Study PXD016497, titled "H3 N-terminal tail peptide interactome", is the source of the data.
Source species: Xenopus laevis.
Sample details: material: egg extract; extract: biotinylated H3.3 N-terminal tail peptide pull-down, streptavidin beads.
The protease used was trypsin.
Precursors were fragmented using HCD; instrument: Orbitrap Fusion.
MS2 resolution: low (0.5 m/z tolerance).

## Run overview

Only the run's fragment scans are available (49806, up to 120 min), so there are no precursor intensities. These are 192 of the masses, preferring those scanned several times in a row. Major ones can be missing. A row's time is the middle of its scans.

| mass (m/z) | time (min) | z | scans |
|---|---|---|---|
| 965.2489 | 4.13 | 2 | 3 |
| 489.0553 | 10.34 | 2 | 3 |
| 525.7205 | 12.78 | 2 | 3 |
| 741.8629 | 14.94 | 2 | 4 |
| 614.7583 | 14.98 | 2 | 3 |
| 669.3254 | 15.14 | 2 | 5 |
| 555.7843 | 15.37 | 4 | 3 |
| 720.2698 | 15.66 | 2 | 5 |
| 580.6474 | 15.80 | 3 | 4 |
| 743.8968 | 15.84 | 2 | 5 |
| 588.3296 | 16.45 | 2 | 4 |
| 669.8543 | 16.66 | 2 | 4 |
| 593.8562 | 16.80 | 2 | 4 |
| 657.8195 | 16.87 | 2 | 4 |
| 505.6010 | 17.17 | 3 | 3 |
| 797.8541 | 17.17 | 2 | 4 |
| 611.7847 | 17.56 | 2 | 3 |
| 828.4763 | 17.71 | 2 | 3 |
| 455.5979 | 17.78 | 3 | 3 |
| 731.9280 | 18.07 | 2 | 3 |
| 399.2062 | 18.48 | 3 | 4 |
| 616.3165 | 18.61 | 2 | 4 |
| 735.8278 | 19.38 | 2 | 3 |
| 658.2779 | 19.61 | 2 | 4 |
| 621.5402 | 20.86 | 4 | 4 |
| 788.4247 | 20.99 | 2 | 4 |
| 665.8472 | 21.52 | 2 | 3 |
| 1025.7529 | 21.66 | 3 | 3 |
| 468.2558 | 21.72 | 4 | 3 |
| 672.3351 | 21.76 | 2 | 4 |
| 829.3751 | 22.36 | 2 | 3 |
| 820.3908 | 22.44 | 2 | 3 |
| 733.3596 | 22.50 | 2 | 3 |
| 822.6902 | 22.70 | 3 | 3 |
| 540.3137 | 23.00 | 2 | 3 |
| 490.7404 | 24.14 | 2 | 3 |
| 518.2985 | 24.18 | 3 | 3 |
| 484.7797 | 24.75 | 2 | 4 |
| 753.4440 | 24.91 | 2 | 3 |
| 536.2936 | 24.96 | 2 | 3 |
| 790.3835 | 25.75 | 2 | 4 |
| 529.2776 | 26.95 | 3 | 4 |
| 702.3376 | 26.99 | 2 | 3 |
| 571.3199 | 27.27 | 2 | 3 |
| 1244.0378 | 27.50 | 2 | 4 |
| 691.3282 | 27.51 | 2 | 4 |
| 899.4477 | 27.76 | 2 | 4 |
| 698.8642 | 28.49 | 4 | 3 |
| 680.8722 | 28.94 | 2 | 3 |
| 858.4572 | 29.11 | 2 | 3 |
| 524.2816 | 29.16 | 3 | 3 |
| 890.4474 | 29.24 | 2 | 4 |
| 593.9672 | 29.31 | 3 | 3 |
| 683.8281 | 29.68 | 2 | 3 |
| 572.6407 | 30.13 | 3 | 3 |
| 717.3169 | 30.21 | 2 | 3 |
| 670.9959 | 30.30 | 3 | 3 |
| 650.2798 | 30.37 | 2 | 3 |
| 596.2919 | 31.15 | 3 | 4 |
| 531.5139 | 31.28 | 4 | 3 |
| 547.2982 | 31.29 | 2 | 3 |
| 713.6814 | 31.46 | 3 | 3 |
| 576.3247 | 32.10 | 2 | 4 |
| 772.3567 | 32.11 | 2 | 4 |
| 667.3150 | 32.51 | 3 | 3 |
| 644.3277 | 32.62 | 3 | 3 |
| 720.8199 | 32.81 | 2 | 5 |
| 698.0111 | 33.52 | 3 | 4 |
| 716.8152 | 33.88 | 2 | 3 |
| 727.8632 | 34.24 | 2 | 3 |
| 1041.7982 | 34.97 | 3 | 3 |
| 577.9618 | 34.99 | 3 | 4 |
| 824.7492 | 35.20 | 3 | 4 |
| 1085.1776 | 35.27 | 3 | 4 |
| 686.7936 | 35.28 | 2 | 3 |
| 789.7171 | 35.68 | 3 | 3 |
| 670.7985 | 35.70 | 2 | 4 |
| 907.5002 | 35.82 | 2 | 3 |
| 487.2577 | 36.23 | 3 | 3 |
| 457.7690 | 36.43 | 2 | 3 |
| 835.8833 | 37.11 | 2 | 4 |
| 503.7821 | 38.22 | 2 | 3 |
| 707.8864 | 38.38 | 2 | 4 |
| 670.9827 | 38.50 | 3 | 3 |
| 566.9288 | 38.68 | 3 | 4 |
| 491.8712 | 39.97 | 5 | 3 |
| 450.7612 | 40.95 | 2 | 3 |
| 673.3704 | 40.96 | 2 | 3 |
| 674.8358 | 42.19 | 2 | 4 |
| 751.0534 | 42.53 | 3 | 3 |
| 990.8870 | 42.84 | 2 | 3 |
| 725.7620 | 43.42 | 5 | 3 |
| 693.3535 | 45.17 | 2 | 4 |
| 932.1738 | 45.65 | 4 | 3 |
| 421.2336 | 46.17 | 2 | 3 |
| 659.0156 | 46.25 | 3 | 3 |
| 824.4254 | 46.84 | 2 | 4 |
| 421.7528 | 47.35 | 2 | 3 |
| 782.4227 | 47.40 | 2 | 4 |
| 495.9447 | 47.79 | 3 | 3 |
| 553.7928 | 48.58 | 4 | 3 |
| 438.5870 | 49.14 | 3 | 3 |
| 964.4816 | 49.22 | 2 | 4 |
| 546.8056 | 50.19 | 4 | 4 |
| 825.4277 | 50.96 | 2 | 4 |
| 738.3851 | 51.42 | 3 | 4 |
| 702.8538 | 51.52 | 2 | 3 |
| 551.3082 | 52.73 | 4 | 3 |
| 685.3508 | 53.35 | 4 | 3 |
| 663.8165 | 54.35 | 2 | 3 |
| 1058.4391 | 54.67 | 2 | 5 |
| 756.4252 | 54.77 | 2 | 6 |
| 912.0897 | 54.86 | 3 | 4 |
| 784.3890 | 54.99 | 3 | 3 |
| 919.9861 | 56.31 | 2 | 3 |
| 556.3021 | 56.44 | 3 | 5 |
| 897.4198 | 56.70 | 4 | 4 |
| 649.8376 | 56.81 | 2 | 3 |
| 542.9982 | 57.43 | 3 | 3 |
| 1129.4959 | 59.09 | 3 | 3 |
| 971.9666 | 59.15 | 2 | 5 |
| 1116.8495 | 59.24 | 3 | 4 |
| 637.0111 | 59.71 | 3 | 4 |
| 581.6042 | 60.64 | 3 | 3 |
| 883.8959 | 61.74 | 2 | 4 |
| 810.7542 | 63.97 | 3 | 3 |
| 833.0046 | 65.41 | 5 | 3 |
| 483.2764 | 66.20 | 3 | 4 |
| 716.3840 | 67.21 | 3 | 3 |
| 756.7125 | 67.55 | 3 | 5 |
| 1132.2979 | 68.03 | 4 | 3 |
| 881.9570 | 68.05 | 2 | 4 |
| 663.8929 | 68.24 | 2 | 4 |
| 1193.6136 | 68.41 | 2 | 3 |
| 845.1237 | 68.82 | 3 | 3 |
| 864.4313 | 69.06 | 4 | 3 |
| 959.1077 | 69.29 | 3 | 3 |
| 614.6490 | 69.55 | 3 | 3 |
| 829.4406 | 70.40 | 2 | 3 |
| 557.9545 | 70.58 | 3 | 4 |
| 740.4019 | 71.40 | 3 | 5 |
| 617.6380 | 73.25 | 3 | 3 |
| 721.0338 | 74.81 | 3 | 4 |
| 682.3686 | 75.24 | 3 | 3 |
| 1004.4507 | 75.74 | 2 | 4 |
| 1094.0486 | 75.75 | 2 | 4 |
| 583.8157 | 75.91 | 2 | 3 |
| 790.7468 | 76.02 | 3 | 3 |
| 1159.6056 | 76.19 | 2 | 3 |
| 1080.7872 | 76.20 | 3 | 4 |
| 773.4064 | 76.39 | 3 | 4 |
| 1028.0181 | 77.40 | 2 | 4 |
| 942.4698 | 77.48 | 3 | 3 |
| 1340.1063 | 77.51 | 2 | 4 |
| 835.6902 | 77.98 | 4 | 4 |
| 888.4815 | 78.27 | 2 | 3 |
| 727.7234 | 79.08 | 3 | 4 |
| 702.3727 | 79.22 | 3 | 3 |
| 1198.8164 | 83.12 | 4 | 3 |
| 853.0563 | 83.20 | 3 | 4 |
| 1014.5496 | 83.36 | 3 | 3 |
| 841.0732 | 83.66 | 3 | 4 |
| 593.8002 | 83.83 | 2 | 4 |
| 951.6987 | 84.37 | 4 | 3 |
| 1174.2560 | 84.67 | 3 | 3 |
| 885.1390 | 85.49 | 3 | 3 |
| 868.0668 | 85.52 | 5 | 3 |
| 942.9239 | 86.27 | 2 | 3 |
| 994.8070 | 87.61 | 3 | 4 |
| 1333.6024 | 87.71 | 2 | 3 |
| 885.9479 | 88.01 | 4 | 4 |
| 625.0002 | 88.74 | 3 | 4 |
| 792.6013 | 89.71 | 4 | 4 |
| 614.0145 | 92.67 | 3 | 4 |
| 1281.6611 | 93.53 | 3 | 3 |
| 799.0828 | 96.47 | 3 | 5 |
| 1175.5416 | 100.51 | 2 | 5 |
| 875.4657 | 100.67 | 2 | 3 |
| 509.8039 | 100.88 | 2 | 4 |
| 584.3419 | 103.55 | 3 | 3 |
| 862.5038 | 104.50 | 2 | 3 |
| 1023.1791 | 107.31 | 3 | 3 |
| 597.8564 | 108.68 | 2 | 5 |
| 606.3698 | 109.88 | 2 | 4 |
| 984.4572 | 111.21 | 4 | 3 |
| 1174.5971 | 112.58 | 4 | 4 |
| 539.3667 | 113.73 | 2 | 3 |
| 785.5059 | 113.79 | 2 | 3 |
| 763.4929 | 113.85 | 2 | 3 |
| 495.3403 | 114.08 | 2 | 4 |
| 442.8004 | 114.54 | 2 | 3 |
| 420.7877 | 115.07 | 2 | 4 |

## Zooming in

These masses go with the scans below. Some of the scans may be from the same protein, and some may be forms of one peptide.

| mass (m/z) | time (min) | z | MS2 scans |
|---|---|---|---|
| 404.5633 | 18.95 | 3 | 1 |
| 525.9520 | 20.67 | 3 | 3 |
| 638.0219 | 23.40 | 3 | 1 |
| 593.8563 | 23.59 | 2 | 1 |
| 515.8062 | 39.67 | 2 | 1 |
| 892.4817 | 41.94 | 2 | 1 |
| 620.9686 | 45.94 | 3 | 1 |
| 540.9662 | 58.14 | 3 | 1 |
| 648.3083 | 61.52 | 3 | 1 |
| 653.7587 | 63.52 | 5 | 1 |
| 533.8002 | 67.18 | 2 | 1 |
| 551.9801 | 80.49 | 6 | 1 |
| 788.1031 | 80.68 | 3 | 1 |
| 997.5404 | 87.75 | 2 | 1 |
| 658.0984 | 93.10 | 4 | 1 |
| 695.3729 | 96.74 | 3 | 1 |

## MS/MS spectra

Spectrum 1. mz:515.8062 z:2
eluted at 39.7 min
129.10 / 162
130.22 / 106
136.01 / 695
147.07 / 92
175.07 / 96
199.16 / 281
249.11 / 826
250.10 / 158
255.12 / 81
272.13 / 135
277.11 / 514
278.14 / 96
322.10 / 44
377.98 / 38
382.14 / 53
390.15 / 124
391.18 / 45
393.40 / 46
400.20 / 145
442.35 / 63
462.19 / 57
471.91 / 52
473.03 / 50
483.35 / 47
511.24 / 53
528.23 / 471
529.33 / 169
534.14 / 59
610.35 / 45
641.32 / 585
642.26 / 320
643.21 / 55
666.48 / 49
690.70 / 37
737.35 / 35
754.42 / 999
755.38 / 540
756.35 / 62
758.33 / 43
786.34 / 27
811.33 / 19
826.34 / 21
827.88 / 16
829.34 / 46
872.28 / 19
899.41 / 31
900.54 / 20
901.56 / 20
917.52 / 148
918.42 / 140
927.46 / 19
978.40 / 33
Explained peaks: y(1) +R = 175.07; y(2) +P = 272.13; y(3) +Q = 400.20; y(4) +Q = 528.23; y(5) +I = 641.32; y(6) +I = 754.42; y(7) +Y = 917.52; b(2) +LY = 277.11; b(3) +I = 390.15; y(2)-NH3 = 255.12; y(3)-H2O = 382.14; y(4)-NH3 = 511.24; y(6)-NH3 = 737.35; a(2) = 249.11; Imm-Y = 136.01; b(3) isotope = 391.18; y(4) isotope = 529.33; y(5) isotope = 642.26; y(6) isotope = 755.38
Best match: LYIIQQPR (prob. 50%); alternatively LYLIQQPR (prob. 50%)

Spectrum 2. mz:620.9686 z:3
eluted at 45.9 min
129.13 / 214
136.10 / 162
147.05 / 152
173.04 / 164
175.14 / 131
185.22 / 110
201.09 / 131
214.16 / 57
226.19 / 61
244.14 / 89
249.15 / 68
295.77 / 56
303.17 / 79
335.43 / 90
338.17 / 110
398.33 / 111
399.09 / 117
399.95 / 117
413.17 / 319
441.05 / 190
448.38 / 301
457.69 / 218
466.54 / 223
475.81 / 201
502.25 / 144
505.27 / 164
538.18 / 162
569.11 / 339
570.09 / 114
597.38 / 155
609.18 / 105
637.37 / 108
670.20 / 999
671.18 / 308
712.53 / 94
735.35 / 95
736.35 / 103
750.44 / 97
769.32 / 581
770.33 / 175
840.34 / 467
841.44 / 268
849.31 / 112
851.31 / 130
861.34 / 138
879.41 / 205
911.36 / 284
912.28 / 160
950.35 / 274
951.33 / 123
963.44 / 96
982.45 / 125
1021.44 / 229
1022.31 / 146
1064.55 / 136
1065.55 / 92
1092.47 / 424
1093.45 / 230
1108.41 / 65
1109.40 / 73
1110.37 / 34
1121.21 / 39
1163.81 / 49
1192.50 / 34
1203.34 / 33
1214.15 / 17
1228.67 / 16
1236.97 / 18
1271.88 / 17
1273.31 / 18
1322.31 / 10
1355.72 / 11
Explained peaks: y(1) +R = 175.14; y(2) +Y = 338.17; y(3) +C = 441.05; y(4) +Q = 569.11; y(5) +T = 670.20; y(6) +V = 769.32; y(7) +A = 840.34; y(8) +A = 911.36; y(9) +A = 982.45; b(7) = 879.41; b(8) +A = 950.35; b(8)++ = 475.81; b(9) +A = 1021.44; b(10) +A = 1092.47; b(7)-H2O = 861.34; b(9)-H2O++ = 502.25; a(7) = 851.31; b(10)-NH3++ or b(10)-H2O++ = 538.18; Imm-Y = 136.10; y(4) isotope = 570.09; y(5) isotope = 671.18; y(6) isotope = 770.33; y(7) isotope = 841.44; y(8) isotope = 912.28; b(8) isotope = 951.33; b(9) isotope = 1022.31; b(10) isotope = 1093.45
Best match: EYRDLTTAAAVTQCYR (prob. 99%)

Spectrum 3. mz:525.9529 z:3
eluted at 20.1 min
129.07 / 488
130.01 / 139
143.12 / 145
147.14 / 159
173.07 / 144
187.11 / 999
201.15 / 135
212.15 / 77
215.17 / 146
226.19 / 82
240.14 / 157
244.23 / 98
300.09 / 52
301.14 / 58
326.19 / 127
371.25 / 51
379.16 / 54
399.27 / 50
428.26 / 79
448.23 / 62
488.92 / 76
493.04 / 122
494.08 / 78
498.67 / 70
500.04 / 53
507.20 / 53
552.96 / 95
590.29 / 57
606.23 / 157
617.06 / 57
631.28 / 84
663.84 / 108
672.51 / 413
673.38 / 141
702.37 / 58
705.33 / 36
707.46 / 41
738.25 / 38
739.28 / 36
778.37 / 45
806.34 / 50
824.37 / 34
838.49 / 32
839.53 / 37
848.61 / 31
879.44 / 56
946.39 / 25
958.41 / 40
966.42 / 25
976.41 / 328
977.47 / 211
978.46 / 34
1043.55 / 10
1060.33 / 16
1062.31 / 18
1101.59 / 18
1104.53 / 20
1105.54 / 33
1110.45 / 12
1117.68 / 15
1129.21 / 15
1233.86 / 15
Explained peaks: y(1) +K = 147.14; y(3) +MT = 379.16; y(4) +N = 493.04; y(5) +L = 606.23; y(6) +V = 705.33; y(8) +SS = 879.44; y(9) +P = 976.41; y(9)++ = 488.92; y(10) +K = 1104.53; y(10)++ = 552.96; b(2) +TL = 215.17; y(1)-H2O = 129.07; y(9)-H2O = 958.41; y(12)-H2O++ = 672.51; b(3)-NH3 = 326.19; b(11)-H2O++ = 590.29; a(2) = 187.11; y(9) isotope = 977.47
Best match: TLQEKPSSVLNMTK (prob. 99%)

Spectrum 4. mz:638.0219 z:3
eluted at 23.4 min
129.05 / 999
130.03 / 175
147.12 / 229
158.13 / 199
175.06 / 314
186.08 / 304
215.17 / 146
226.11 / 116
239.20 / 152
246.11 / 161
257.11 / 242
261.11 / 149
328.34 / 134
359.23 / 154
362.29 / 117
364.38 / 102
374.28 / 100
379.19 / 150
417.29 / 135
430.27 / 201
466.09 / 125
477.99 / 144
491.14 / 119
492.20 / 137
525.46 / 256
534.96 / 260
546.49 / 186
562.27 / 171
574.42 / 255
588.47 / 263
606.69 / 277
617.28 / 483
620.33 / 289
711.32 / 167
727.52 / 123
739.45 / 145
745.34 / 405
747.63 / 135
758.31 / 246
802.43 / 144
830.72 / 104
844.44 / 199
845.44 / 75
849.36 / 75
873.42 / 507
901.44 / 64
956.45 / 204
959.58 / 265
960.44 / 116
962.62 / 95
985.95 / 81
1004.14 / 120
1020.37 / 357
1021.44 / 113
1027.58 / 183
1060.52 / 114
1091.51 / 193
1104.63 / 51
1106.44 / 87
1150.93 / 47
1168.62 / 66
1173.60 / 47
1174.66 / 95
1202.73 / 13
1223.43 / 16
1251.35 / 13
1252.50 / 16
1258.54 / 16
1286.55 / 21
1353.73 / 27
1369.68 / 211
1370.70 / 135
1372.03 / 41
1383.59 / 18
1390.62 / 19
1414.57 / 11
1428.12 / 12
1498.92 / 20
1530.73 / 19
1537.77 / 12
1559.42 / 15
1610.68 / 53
Explained peaks: y(1) +R = 175.06; y(3) +LE = 417.29; y(5) +AE = 617.28; y(6) +Q = 745.34; y(7) +V = 844.44; y(8) +D = 959.58; y(9) +T = 1060.52; y(10) +L = 1173.60; y(12) +PV = 1369.68; b(7) = 739.45; b(10)++ +LTD = 534.96; y(1)-NH3 = 158.13; y(7) isotope = 845.44; y(8) isotope = 960.44; y(12) isotope = 1370.70
Best match: KTGQKPVLTDVQAELER (prob. 99%)

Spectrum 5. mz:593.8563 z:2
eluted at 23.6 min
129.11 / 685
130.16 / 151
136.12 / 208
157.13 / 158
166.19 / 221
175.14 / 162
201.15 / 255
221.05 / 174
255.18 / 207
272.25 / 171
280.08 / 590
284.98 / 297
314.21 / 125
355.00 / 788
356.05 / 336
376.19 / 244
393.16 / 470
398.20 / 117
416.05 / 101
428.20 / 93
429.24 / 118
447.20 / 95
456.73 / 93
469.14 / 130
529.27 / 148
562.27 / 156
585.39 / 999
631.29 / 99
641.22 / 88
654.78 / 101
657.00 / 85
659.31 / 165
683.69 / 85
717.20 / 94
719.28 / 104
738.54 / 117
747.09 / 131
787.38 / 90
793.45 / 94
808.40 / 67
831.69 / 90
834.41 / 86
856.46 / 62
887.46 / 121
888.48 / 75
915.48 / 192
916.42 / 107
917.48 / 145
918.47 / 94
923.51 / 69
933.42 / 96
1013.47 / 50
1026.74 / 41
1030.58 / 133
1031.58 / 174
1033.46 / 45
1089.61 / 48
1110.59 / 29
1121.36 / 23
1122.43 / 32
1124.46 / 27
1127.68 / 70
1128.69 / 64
Explained peaks: y(1) +R = 175.14; y(2) +P = 272.25; y(5) +IQQ = 641.22; y(7) +YI = 917.48; y(8) +L = 1030.58; b(5) = 659.31; b(6) +Q = 787.38; b(7) +Q = 915.48; y(1)-H2O = 157.13; y(2)-NH3 = 255.18; y(8)-NH3 = 1013.47; b(4)-NH3 = 529.27; a(1) = 129.11; Imm-Y = 136.12; b(7) isotope = 916.42; y(7) isotope = 918.47
Best match: RLYIIQQPR (prob. 50%); alternatively RLYLIQQPR (prob. 50%)

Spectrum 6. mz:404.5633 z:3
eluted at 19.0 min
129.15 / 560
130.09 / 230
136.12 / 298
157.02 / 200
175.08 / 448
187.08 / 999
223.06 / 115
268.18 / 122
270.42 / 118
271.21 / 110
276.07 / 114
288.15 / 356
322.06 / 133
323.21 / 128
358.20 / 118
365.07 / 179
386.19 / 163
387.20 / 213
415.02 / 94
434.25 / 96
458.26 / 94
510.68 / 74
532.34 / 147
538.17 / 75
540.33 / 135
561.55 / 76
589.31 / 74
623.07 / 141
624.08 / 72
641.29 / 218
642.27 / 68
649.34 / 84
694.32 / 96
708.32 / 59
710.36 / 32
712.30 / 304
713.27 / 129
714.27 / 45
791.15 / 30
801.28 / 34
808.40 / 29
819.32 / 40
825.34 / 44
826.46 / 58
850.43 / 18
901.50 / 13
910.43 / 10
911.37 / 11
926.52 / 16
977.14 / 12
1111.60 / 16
Explained peaks: y(1) +R = 175.08; y(2) +L = 288.15; y(4) +HD = 540.33; y(5) +T = 641.29; y(6) +A = 712.30; y(7) +I = 825.34; y(7)+++ = 276.07; y(8) +T = 926.52; b(4) = 387.20; y(1)-H2O = 157.02; y(3)-NH3 = 386.19; y(6)-H2O = 694.32; y(7)-NH3 = 808.40; b(3)-H2O = 268.18; a(2) = 187.08; y(5) isotope = 642.27; y(6) isotope = 713.27
Best match: TLATIATHDLR (prob. 99%)

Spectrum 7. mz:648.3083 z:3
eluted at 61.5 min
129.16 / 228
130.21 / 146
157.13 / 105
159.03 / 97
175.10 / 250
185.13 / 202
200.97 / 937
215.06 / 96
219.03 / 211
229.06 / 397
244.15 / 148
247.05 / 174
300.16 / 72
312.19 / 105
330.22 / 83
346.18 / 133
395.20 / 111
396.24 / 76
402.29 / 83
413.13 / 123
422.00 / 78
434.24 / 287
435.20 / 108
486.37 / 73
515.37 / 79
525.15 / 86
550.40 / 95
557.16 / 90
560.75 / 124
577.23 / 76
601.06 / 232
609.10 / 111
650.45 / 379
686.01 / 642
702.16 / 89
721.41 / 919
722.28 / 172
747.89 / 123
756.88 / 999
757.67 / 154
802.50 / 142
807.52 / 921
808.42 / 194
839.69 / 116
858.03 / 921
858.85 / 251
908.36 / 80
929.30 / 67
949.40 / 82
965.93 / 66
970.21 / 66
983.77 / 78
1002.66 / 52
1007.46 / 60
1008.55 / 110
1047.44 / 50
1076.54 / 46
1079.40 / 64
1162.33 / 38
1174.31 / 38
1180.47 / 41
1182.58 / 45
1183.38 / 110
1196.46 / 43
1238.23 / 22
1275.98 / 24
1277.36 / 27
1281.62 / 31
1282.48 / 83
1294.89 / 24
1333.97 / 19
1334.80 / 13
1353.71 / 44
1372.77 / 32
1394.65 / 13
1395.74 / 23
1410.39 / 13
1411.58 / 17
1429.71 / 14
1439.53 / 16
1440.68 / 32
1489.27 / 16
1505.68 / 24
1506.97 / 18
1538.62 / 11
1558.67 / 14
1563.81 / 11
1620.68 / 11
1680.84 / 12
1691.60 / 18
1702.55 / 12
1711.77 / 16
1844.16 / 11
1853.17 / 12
Explained peaks: y(1) +R = 175.10; y(4) +MGA = 434.24; y(8)++ = 486.37; y(9)++ +Q = 550.40; y(10)++ +T = 601.06; y(11)++ +V = 650.45; y(12)++ +A = 686.01; y(13)++ +A = 721.41; y(14)++ +A = 756.88; y(15)++ +T = 807.52; y(16)++ +T = 858.03; b(2) +DL = 229.06; b(3) +T = 330.22; b(13) = 1394.65; y(1)-H2O = 157.13; y(10)-H2O = 1182.58; y(11)-H2O = 1281.62; y(11)-NH3 = 1282.48; y(12)-NH3 = 1353.71; y(14)-H2O++ = 747.89; b(3)-H2O = 312.19; b(4)-H2O = 413.13; a(2) = 200.97; y(4) isotope = 435.20
Best match: DLTTAAAVTQCYRDMGAR (prob. 99%)

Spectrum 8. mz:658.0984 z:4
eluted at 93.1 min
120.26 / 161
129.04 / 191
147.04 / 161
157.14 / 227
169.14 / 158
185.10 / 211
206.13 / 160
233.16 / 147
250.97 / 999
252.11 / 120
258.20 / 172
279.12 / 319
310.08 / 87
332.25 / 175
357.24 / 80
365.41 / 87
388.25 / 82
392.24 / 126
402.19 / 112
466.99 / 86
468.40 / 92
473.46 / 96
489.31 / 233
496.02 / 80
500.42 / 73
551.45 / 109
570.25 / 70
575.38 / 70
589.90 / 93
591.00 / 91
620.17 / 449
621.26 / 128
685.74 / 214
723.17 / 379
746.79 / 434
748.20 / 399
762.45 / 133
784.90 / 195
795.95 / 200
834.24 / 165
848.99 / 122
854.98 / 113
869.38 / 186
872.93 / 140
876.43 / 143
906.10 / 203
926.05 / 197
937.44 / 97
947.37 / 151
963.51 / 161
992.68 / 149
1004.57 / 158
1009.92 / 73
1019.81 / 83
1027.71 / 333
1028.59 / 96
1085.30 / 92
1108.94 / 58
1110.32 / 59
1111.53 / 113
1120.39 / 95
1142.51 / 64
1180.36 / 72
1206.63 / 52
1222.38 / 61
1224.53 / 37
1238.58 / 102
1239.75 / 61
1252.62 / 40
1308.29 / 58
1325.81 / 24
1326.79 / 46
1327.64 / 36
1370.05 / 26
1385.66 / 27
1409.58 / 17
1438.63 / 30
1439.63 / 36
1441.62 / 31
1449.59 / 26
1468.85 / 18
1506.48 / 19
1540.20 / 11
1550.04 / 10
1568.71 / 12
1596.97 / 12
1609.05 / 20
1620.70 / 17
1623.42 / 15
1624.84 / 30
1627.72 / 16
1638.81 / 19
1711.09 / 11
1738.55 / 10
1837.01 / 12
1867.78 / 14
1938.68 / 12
Explained peaks: y(1) +K = 147.04; y(3) +LQ = 388.25; y(6) +FNI = 762.45; y(8) +EL = 1004.57; y(10) +PH = 1238.58; y(10)++ = 620.17; y(11) +S = 1325.81; y(12) +I = 1438.63; y(15)++ +DKE = 906.10; y(16)++ +D = 963.51; y(18)++ +AG = 1027.71; y(18)+++ = 685.74; y(19)+++ +L = 723.17; y(20)+++ +A = 746.79; b(2) +MF = 279.12; b(3) +L = 392.24; b(20)+++ = 748.20; y(1)-H2O = 129.04; y(2)-NH3 = 258.20; a(2) = 250.97; y(13)++ or y(21)+++ = 784.90; b(16)-NH3++ or b(16)-H2O++ = 869.38; Imm-F = 120.26; y(10) isotope = 1239.75
Best match: MFLALAGDDKEISPHELFNILQK (prob. 99%)

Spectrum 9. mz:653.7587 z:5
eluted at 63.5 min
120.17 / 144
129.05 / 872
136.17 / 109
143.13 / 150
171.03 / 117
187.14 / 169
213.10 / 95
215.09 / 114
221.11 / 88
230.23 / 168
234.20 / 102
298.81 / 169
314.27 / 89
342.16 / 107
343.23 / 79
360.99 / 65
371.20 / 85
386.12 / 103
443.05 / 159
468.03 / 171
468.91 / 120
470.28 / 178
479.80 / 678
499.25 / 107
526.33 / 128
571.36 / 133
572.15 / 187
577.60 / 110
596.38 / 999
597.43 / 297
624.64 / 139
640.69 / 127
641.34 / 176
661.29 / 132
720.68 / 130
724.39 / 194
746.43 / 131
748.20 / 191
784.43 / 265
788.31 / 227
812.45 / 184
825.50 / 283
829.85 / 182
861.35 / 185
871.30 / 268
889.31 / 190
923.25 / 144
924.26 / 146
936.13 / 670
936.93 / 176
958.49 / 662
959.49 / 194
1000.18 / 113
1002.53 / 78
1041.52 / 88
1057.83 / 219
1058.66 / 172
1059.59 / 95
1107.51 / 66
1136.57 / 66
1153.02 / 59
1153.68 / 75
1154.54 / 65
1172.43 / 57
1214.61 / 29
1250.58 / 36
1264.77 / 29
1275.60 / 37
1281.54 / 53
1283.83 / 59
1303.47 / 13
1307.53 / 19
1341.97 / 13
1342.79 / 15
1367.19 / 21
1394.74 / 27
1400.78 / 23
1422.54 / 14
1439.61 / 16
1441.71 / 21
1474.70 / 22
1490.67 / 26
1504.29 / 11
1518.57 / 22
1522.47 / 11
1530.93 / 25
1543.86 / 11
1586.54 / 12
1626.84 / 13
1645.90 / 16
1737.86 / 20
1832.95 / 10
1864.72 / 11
Explained peaks: y(4) = 499.25; y(5) +P = 596.38; y(5)++ = 298.81; y(6) +K = 724.39; y(7) +T = 825.50; y(11) = 1281.54; y(11)++ = 641.34; y(16)++ = 936.13; y(16)+++ = 624.64; y(17)++ +K = 1000.18; y(19)++ +TL = 1107.51; b(2) +IG = 171.03; b(8) = 924.26; b(10) +QT = 1153.68; b(10)++ = 577.60; b(12) +LK = 1394.74; b(13)++ +P = 746.43; y(1)-H2O = 129.05; y(11)-NH3 = 1264.77; b(10)-NH3 = 1136.57; b(13)-NH3 = 1474.70; a(2) = 143.13; Imm-F = 120.17; y(5) isotope = 597.43; b(10) isotope = 1154.54
Best match: IGILHENFQTLKPEDTFEDVITKPPVRK (prob. 99%)

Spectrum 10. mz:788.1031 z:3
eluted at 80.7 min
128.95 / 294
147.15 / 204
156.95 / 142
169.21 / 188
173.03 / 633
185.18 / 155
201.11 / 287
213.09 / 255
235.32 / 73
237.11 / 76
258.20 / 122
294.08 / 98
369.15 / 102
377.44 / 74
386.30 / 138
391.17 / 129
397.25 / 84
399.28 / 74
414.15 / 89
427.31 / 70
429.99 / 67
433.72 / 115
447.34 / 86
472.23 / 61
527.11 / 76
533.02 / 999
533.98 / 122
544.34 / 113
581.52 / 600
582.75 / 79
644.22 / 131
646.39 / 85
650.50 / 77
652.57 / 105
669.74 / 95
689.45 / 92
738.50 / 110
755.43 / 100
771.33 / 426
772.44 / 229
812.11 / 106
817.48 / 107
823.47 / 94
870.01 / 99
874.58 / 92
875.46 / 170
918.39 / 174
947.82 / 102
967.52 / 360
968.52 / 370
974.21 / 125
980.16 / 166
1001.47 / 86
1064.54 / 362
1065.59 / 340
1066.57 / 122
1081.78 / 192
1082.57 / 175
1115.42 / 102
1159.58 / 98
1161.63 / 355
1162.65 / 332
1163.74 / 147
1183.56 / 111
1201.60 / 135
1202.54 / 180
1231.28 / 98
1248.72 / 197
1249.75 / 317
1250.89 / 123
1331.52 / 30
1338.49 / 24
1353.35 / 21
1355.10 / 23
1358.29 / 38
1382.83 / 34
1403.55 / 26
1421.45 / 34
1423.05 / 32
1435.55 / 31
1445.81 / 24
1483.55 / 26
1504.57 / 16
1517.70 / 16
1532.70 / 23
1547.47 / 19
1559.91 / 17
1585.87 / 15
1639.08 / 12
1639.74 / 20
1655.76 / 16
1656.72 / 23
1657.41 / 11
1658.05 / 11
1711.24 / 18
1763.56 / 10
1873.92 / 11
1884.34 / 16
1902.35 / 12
Explained peaks: y(4)++ = 294.08; y(6) +PS = 771.33; y(6)++ = 386.30; y(8) +PV = 967.52; y(9) +P = 1064.54; y(9)++ = 533.02; y(10) +P = 1161.63; y(10)++ = 581.52; y(11) +S = 1248.72; y(20)++ = 1081.78; b(2) +SL = 201.11; b(3) +G = 258.20; b(9) = 918.39; b(12) +PVS = 1201.60; b(20)++ = 1001.47; b(12)-H2O = 1183.56; a(2) = 173.03; b(14)-H2O++ or b(7)-H2O = 689.45; y(6) isotope = 772.44
Best match: SLGFSSKPNPVSPPPVPSILWR (prob. 99%)

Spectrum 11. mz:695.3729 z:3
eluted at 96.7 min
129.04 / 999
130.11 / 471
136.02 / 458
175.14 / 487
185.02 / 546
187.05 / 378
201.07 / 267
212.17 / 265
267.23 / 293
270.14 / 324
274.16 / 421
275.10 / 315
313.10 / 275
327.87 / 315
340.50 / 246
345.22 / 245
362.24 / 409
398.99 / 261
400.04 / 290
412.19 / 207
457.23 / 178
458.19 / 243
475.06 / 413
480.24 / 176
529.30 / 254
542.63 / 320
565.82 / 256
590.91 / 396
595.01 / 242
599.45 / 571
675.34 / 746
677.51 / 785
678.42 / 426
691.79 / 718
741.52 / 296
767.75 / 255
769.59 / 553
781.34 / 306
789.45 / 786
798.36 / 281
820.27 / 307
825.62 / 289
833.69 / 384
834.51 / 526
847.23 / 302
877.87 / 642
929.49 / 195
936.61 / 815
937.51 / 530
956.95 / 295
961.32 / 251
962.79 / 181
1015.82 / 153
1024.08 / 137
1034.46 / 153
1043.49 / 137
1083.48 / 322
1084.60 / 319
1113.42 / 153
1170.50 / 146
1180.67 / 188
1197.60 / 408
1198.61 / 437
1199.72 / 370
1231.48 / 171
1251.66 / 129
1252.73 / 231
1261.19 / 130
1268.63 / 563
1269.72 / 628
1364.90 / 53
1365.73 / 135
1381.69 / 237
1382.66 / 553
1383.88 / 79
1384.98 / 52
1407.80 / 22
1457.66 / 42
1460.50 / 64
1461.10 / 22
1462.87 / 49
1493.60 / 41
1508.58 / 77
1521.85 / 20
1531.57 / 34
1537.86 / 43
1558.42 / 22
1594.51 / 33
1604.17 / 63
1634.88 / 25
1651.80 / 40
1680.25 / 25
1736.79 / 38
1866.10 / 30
Explained peaks: y(3) +SKK = 362.24; y(6) +SLL = 675.34; y(7) +N = 789.45; y(8) +F = 936.61; y(9) +F = 1083.48; y(10) +N = 1197.60; y(10)++ = 599.45; y(11) +A = 1268.63; y(12) +L = 1381.69; y(12)++ = 691.79; y(14) +GV = 1537.86; y(14)++ = 769.59; y(15)++ +E = 833.69; y(16)++ +S = 877.87; b(2) +AG = 129.04; y(3)-NH3 = 345.22; y(4)-H2O = 457.23; y(4)-NH3 = 458.19; y(11)-NH3 = 1251.66; y(13)-H2O = 1462.87; y(16)-NH3 = 1736.79; b(4)-H2O = 313.10; b(9)-H2O = 798.36; b(12)-H2O++ = 565.82; b(5)-H2O or y(10)+++ = 400.04; y(8) isotope = 937.51
Best match: AGTTSEGVLANFFNSLLSKK (prob. 99%)

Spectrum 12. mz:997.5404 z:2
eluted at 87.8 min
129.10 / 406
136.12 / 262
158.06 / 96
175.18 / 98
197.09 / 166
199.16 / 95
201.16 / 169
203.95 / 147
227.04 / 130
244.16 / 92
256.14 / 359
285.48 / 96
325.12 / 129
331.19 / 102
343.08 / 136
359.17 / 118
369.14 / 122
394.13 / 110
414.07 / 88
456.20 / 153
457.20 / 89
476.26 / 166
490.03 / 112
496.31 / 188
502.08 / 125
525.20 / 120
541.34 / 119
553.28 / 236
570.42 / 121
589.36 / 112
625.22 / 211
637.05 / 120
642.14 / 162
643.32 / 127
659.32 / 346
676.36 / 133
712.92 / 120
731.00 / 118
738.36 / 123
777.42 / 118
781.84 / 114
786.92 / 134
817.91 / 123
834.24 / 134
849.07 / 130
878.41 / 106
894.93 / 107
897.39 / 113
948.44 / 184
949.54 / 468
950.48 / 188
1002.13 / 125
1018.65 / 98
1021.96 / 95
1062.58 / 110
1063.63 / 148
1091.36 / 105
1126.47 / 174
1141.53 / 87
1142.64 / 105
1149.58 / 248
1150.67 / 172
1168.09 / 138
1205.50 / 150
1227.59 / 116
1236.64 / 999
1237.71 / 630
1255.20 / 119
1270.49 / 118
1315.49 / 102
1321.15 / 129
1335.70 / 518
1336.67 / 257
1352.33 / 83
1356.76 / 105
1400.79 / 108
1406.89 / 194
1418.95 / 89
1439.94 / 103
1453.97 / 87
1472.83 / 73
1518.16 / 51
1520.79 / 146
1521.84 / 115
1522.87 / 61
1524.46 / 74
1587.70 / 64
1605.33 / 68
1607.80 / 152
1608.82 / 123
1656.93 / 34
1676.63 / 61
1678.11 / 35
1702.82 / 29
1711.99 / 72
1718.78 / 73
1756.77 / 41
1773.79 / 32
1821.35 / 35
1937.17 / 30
Explained peaks: y(1) +R = 175.18; y(4) +SLT = 476.26; y(5) +L = 589.36; y(6) +S = 676.36; y(7) +T = 777.42; y(8) +T = 878.41; y(9) +A = 949.54; y(10) +L = 1062.58; y(11) +S = 1149.58; y(12) +S = 1236.64; y(13) +V = 1335.70; y(14) +A = 1406.89; y(15) +N = 1520.79; y(16) +S = 1607.80; b(7) = 659.32; b(18) = 1718.78; y(1)-NH3 = 158.06; y(17)-H2O = 1702.82; b(3)-H2O = 256.14; b(4)-H2O = 369.14; b(5)-H2O = 456.20; b(17)-H2O = 1587.70; a(4) = 359.17; y(9) isotope = 950.48; y(11) isotope = 1150.67; y(12) isotope = 1237.71; y(13) isotope = 1336.67; y(15) isotope = 1521.84; y(16) isotope = 1608.82
Best match: ATTLSNAVSSLATTSLSLTR (prob. 99%)

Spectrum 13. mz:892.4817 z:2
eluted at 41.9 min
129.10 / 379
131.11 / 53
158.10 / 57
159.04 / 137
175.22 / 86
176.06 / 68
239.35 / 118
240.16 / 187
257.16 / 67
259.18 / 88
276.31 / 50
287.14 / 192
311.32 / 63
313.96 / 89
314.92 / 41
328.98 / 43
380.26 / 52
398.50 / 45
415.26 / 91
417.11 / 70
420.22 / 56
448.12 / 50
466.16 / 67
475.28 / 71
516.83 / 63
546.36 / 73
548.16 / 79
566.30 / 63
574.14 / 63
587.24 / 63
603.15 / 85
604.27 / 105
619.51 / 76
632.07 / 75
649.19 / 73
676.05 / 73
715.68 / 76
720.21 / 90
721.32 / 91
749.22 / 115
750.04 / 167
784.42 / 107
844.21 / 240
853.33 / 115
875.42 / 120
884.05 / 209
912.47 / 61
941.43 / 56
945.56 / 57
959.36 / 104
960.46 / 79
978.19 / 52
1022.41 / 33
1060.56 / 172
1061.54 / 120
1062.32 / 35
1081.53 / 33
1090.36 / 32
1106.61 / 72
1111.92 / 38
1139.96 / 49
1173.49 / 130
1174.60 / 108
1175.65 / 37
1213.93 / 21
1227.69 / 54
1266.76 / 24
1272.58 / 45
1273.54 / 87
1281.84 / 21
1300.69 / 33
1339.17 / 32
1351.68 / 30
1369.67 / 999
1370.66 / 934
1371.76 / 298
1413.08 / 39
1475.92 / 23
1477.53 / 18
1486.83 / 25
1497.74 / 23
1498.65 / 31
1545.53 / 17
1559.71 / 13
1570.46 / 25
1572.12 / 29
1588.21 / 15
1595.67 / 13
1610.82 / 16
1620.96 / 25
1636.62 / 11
Relative to scan 4, the neutral mass is about 128.10 Da lighter. Recurring here: scan 4's y(1), y(3), y(7), y(8), y(9), y(10) and y(12).
Explained peaks: y(1) +R = 175.22; y(3) +LE = 417.11; y(4) +E = 546.36; y(7) +VQA = 844.21; y(8) +D = 959.36; y(9) +T = 1060.56; y(10) +L = 1173.49; y(10)++ = 587.24; y(11) +V = 1272.58; y(12) +P = 1369.67; y(13) +K = 1497.74; y(13)++ = 749.22; b(2) +TG = 159.04; b(3) +Q = 287.14; b(4) +K = 415.26; y(1)-NH3 = 158.10; y(8)-H2O = 941.43; y(12)-H2O = 1351.68; b(10)-NH3 = 1022.41; a(2) = 131.11; a(3) = 259.18; a(9) = 912.47; y(8) isotope = 960.46; y(9) isotope = 1061.54; y(10) isotope = 1174.60; y(12) isotope = 1370.66
Best match: TGQKPVLTDVQAELER (prob. 99%)

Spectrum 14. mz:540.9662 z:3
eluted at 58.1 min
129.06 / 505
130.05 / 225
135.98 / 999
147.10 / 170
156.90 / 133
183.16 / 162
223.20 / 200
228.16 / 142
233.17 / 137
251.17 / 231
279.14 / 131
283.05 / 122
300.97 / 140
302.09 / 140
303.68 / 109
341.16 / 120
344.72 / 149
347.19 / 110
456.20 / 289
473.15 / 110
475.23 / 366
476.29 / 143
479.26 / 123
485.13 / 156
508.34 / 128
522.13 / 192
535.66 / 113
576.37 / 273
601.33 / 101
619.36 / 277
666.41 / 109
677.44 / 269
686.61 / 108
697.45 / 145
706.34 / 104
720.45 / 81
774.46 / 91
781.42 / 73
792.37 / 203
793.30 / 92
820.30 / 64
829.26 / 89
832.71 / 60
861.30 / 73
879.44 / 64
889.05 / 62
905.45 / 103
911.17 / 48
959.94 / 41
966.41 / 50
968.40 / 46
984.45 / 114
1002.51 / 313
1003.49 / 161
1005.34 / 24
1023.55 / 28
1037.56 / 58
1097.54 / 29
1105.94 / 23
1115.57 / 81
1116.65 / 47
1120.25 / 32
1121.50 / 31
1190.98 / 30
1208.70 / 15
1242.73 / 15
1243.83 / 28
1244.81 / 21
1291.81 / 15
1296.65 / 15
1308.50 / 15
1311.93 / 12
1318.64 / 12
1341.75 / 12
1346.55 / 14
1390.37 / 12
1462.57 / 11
Explained peaks: y(1) +K = 147.10; y(3) +SL = 347.19; y(5) +GA = 475.23; y(6) +T = 576.37; y(7) +T = 677.44; y(8) +D = 792.37; y(9) +L = 905.45; y(10) +P = 1002.51; y(11) +L = 1115.57; y(12) +K = 1243.83; b(2) +YD = 279.14; b(5) +VKL = 619.36; b(8)++ +PLD = 473.15; y(1)-H2O = 129.06; y(11)-H2O = 1097.54; y(14)-H2O++ = 720.45; b(5)-H2O = 601.33; a(2) = 251.17; Imm-Y = 135.98; y(5) isotope = 476.29; y(8) isotope = 793.30; y(10) isotope = 1003.49; y(11) isotope = 1116.65; y(12) isotope = 1244.81
Best match: YDVKLPLDTTGASLK (prob. 99%)

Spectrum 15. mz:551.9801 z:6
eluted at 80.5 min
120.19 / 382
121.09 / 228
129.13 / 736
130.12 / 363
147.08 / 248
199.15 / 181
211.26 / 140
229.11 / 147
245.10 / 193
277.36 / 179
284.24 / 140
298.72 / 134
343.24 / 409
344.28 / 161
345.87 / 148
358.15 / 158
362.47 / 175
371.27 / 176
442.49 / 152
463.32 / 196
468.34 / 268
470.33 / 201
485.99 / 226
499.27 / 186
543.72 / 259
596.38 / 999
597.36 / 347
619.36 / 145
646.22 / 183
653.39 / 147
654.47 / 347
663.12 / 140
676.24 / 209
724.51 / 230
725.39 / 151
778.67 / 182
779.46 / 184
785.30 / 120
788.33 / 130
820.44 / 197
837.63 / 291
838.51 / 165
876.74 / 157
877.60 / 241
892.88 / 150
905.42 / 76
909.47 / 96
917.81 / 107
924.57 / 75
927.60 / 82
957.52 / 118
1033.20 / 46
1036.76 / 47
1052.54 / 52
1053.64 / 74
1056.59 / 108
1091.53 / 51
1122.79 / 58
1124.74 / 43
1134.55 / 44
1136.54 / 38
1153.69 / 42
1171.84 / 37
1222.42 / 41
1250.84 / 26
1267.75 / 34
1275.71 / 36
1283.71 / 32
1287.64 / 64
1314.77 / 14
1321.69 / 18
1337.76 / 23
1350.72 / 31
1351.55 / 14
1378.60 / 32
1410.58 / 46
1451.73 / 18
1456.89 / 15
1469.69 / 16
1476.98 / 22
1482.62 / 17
Explained peaks: y(1) +K = 147.08; y(4) +PVR = 499.27; y(5) +P = 596.38; y(5)++ = 298.72; y(6) +K = 724.51; y(7) +I = 837.63; y(11)++ = 654.47; y(13)++ +TF = 778.67; y(16)++ +LED = 957.52; b(3) +IGI = 284.24; b(4)++ +L = 199.15; b(8) = 924.57; b(9) +Q = 1052.54; b(10) +T = 1153.69; b(15)++ = 876.74; b(19)++ = 1122.79; y(1)-H2O = 129.13; y(7)-NH3 = 820.44; b(10)-NH3 = 1136.54; Imm-F = 120.19; y(5) isotope = 597.36; y(7) isotope = 838.51
Best match: IGILHENFQTLKLEDTFEDIIIKPPVRK (prob. 99%)

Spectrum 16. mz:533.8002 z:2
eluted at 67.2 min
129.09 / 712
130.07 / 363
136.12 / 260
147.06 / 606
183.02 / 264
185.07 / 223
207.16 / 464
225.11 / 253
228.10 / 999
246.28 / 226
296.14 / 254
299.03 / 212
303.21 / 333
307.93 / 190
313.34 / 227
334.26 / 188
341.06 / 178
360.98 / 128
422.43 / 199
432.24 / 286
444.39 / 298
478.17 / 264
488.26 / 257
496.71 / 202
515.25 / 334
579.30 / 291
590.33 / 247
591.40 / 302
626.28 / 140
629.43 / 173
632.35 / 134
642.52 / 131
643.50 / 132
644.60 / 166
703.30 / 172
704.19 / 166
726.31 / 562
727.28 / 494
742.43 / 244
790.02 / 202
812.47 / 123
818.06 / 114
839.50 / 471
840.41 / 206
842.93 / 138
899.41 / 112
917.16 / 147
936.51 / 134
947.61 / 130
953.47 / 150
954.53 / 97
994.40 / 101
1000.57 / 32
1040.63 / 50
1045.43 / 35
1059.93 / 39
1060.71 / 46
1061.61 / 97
Explained peaks: y(1) +K = 147.06; y(2) +V = 246.28; y(3) +G = 303.21; y(4) +E = 432.24; y(5) +F = 579.30; y(6) +F = 726.31; y(7) +I = 839.50; y(8) +N = 953.47; b(2) +LN = 228.10; b(3) +I = 341.06; b(4) +F = 488.26; y(1)-H2O = 129.09; y(8)-NH3 = 936.51; a(3) = 313.34; y(7) isotope = 840.41; y(8) isotope = 954.53
Best match: LNIFFEGVK (prob. 99%)

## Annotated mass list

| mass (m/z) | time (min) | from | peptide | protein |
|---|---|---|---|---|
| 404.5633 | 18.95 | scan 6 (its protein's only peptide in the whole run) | TLATIATHDLR | lrrc47.L (rests on one peptide) |
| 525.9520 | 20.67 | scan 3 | TLQEKPSSVLNMTK | dapl1.L (or a close relative) |
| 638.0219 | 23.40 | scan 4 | KTGQKPVLTDVQAELER | dync1li1.L |
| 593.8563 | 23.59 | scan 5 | RLYIIQQPR (I or L uncertain) | dapl1.L (or a close relative) |
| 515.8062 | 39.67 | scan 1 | LYIIQQPR (I or L uncertain) | dapl1.L (or a close relative) |
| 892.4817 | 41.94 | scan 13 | TGQKPVLTDVQAELER | dync1li1.L |
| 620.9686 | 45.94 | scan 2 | EYRDLTTAAAVTQCYR | 60S ribosomal protein L18a (A0A974HR59) |
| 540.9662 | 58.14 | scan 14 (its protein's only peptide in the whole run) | YDVKLPLDTTGASLK | Ubiquitin-like domain-containing protein (A0A974BW86) (rests on one peptide) |
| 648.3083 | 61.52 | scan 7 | DLTTAAAVTQCYRDMGAR | 60S ribosomal protein L18a (A0A974HR59) |
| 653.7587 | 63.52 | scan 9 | IGILHENFQTLKPEDTFEDVITKPPVRK | dync1li1.L |
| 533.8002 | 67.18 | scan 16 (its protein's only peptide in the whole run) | LNIFFEGVK | exoc1.S (rests on one peptide) |
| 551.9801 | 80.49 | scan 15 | IGILHENFQTLKLEDTFEDIIIKPPVRK | a variant or close relative of dync1li1.L |
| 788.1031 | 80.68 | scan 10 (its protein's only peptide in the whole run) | SLGFSSKPNPVSPPPVPSILWR | dvr1 (rests on one peptide) |
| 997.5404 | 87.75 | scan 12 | ATTLSNAVSSLATTSLSLTR | picalm.S |
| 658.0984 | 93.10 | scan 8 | MFLALAGDDKEISPHELFNILQK | capn2.L |
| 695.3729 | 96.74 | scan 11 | AGTTSEGVLANFFNSLLSKK | dync1li1.L |

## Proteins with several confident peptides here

- Scans 1, 3 and 5: 3 peptides of Death-associated protein-like 1.L (dapl1.L, A3KMT2). These scans cover residues 48-61 and 103-111 of its 113 residues. Each could also come from a close relative.
- Scans 2 and 7: 2 peptides of 60S ribosomal protein L18a (XELAEV_18021206mg, A0A974HR59). These scans cover residues 117-137 of its 197 residues.
- Scans 4, 9, 11, 13 and 15: 5 peptides of Dynein light intermediate chain (dync1li1.L, Q7ZXE7) or of its close relatives.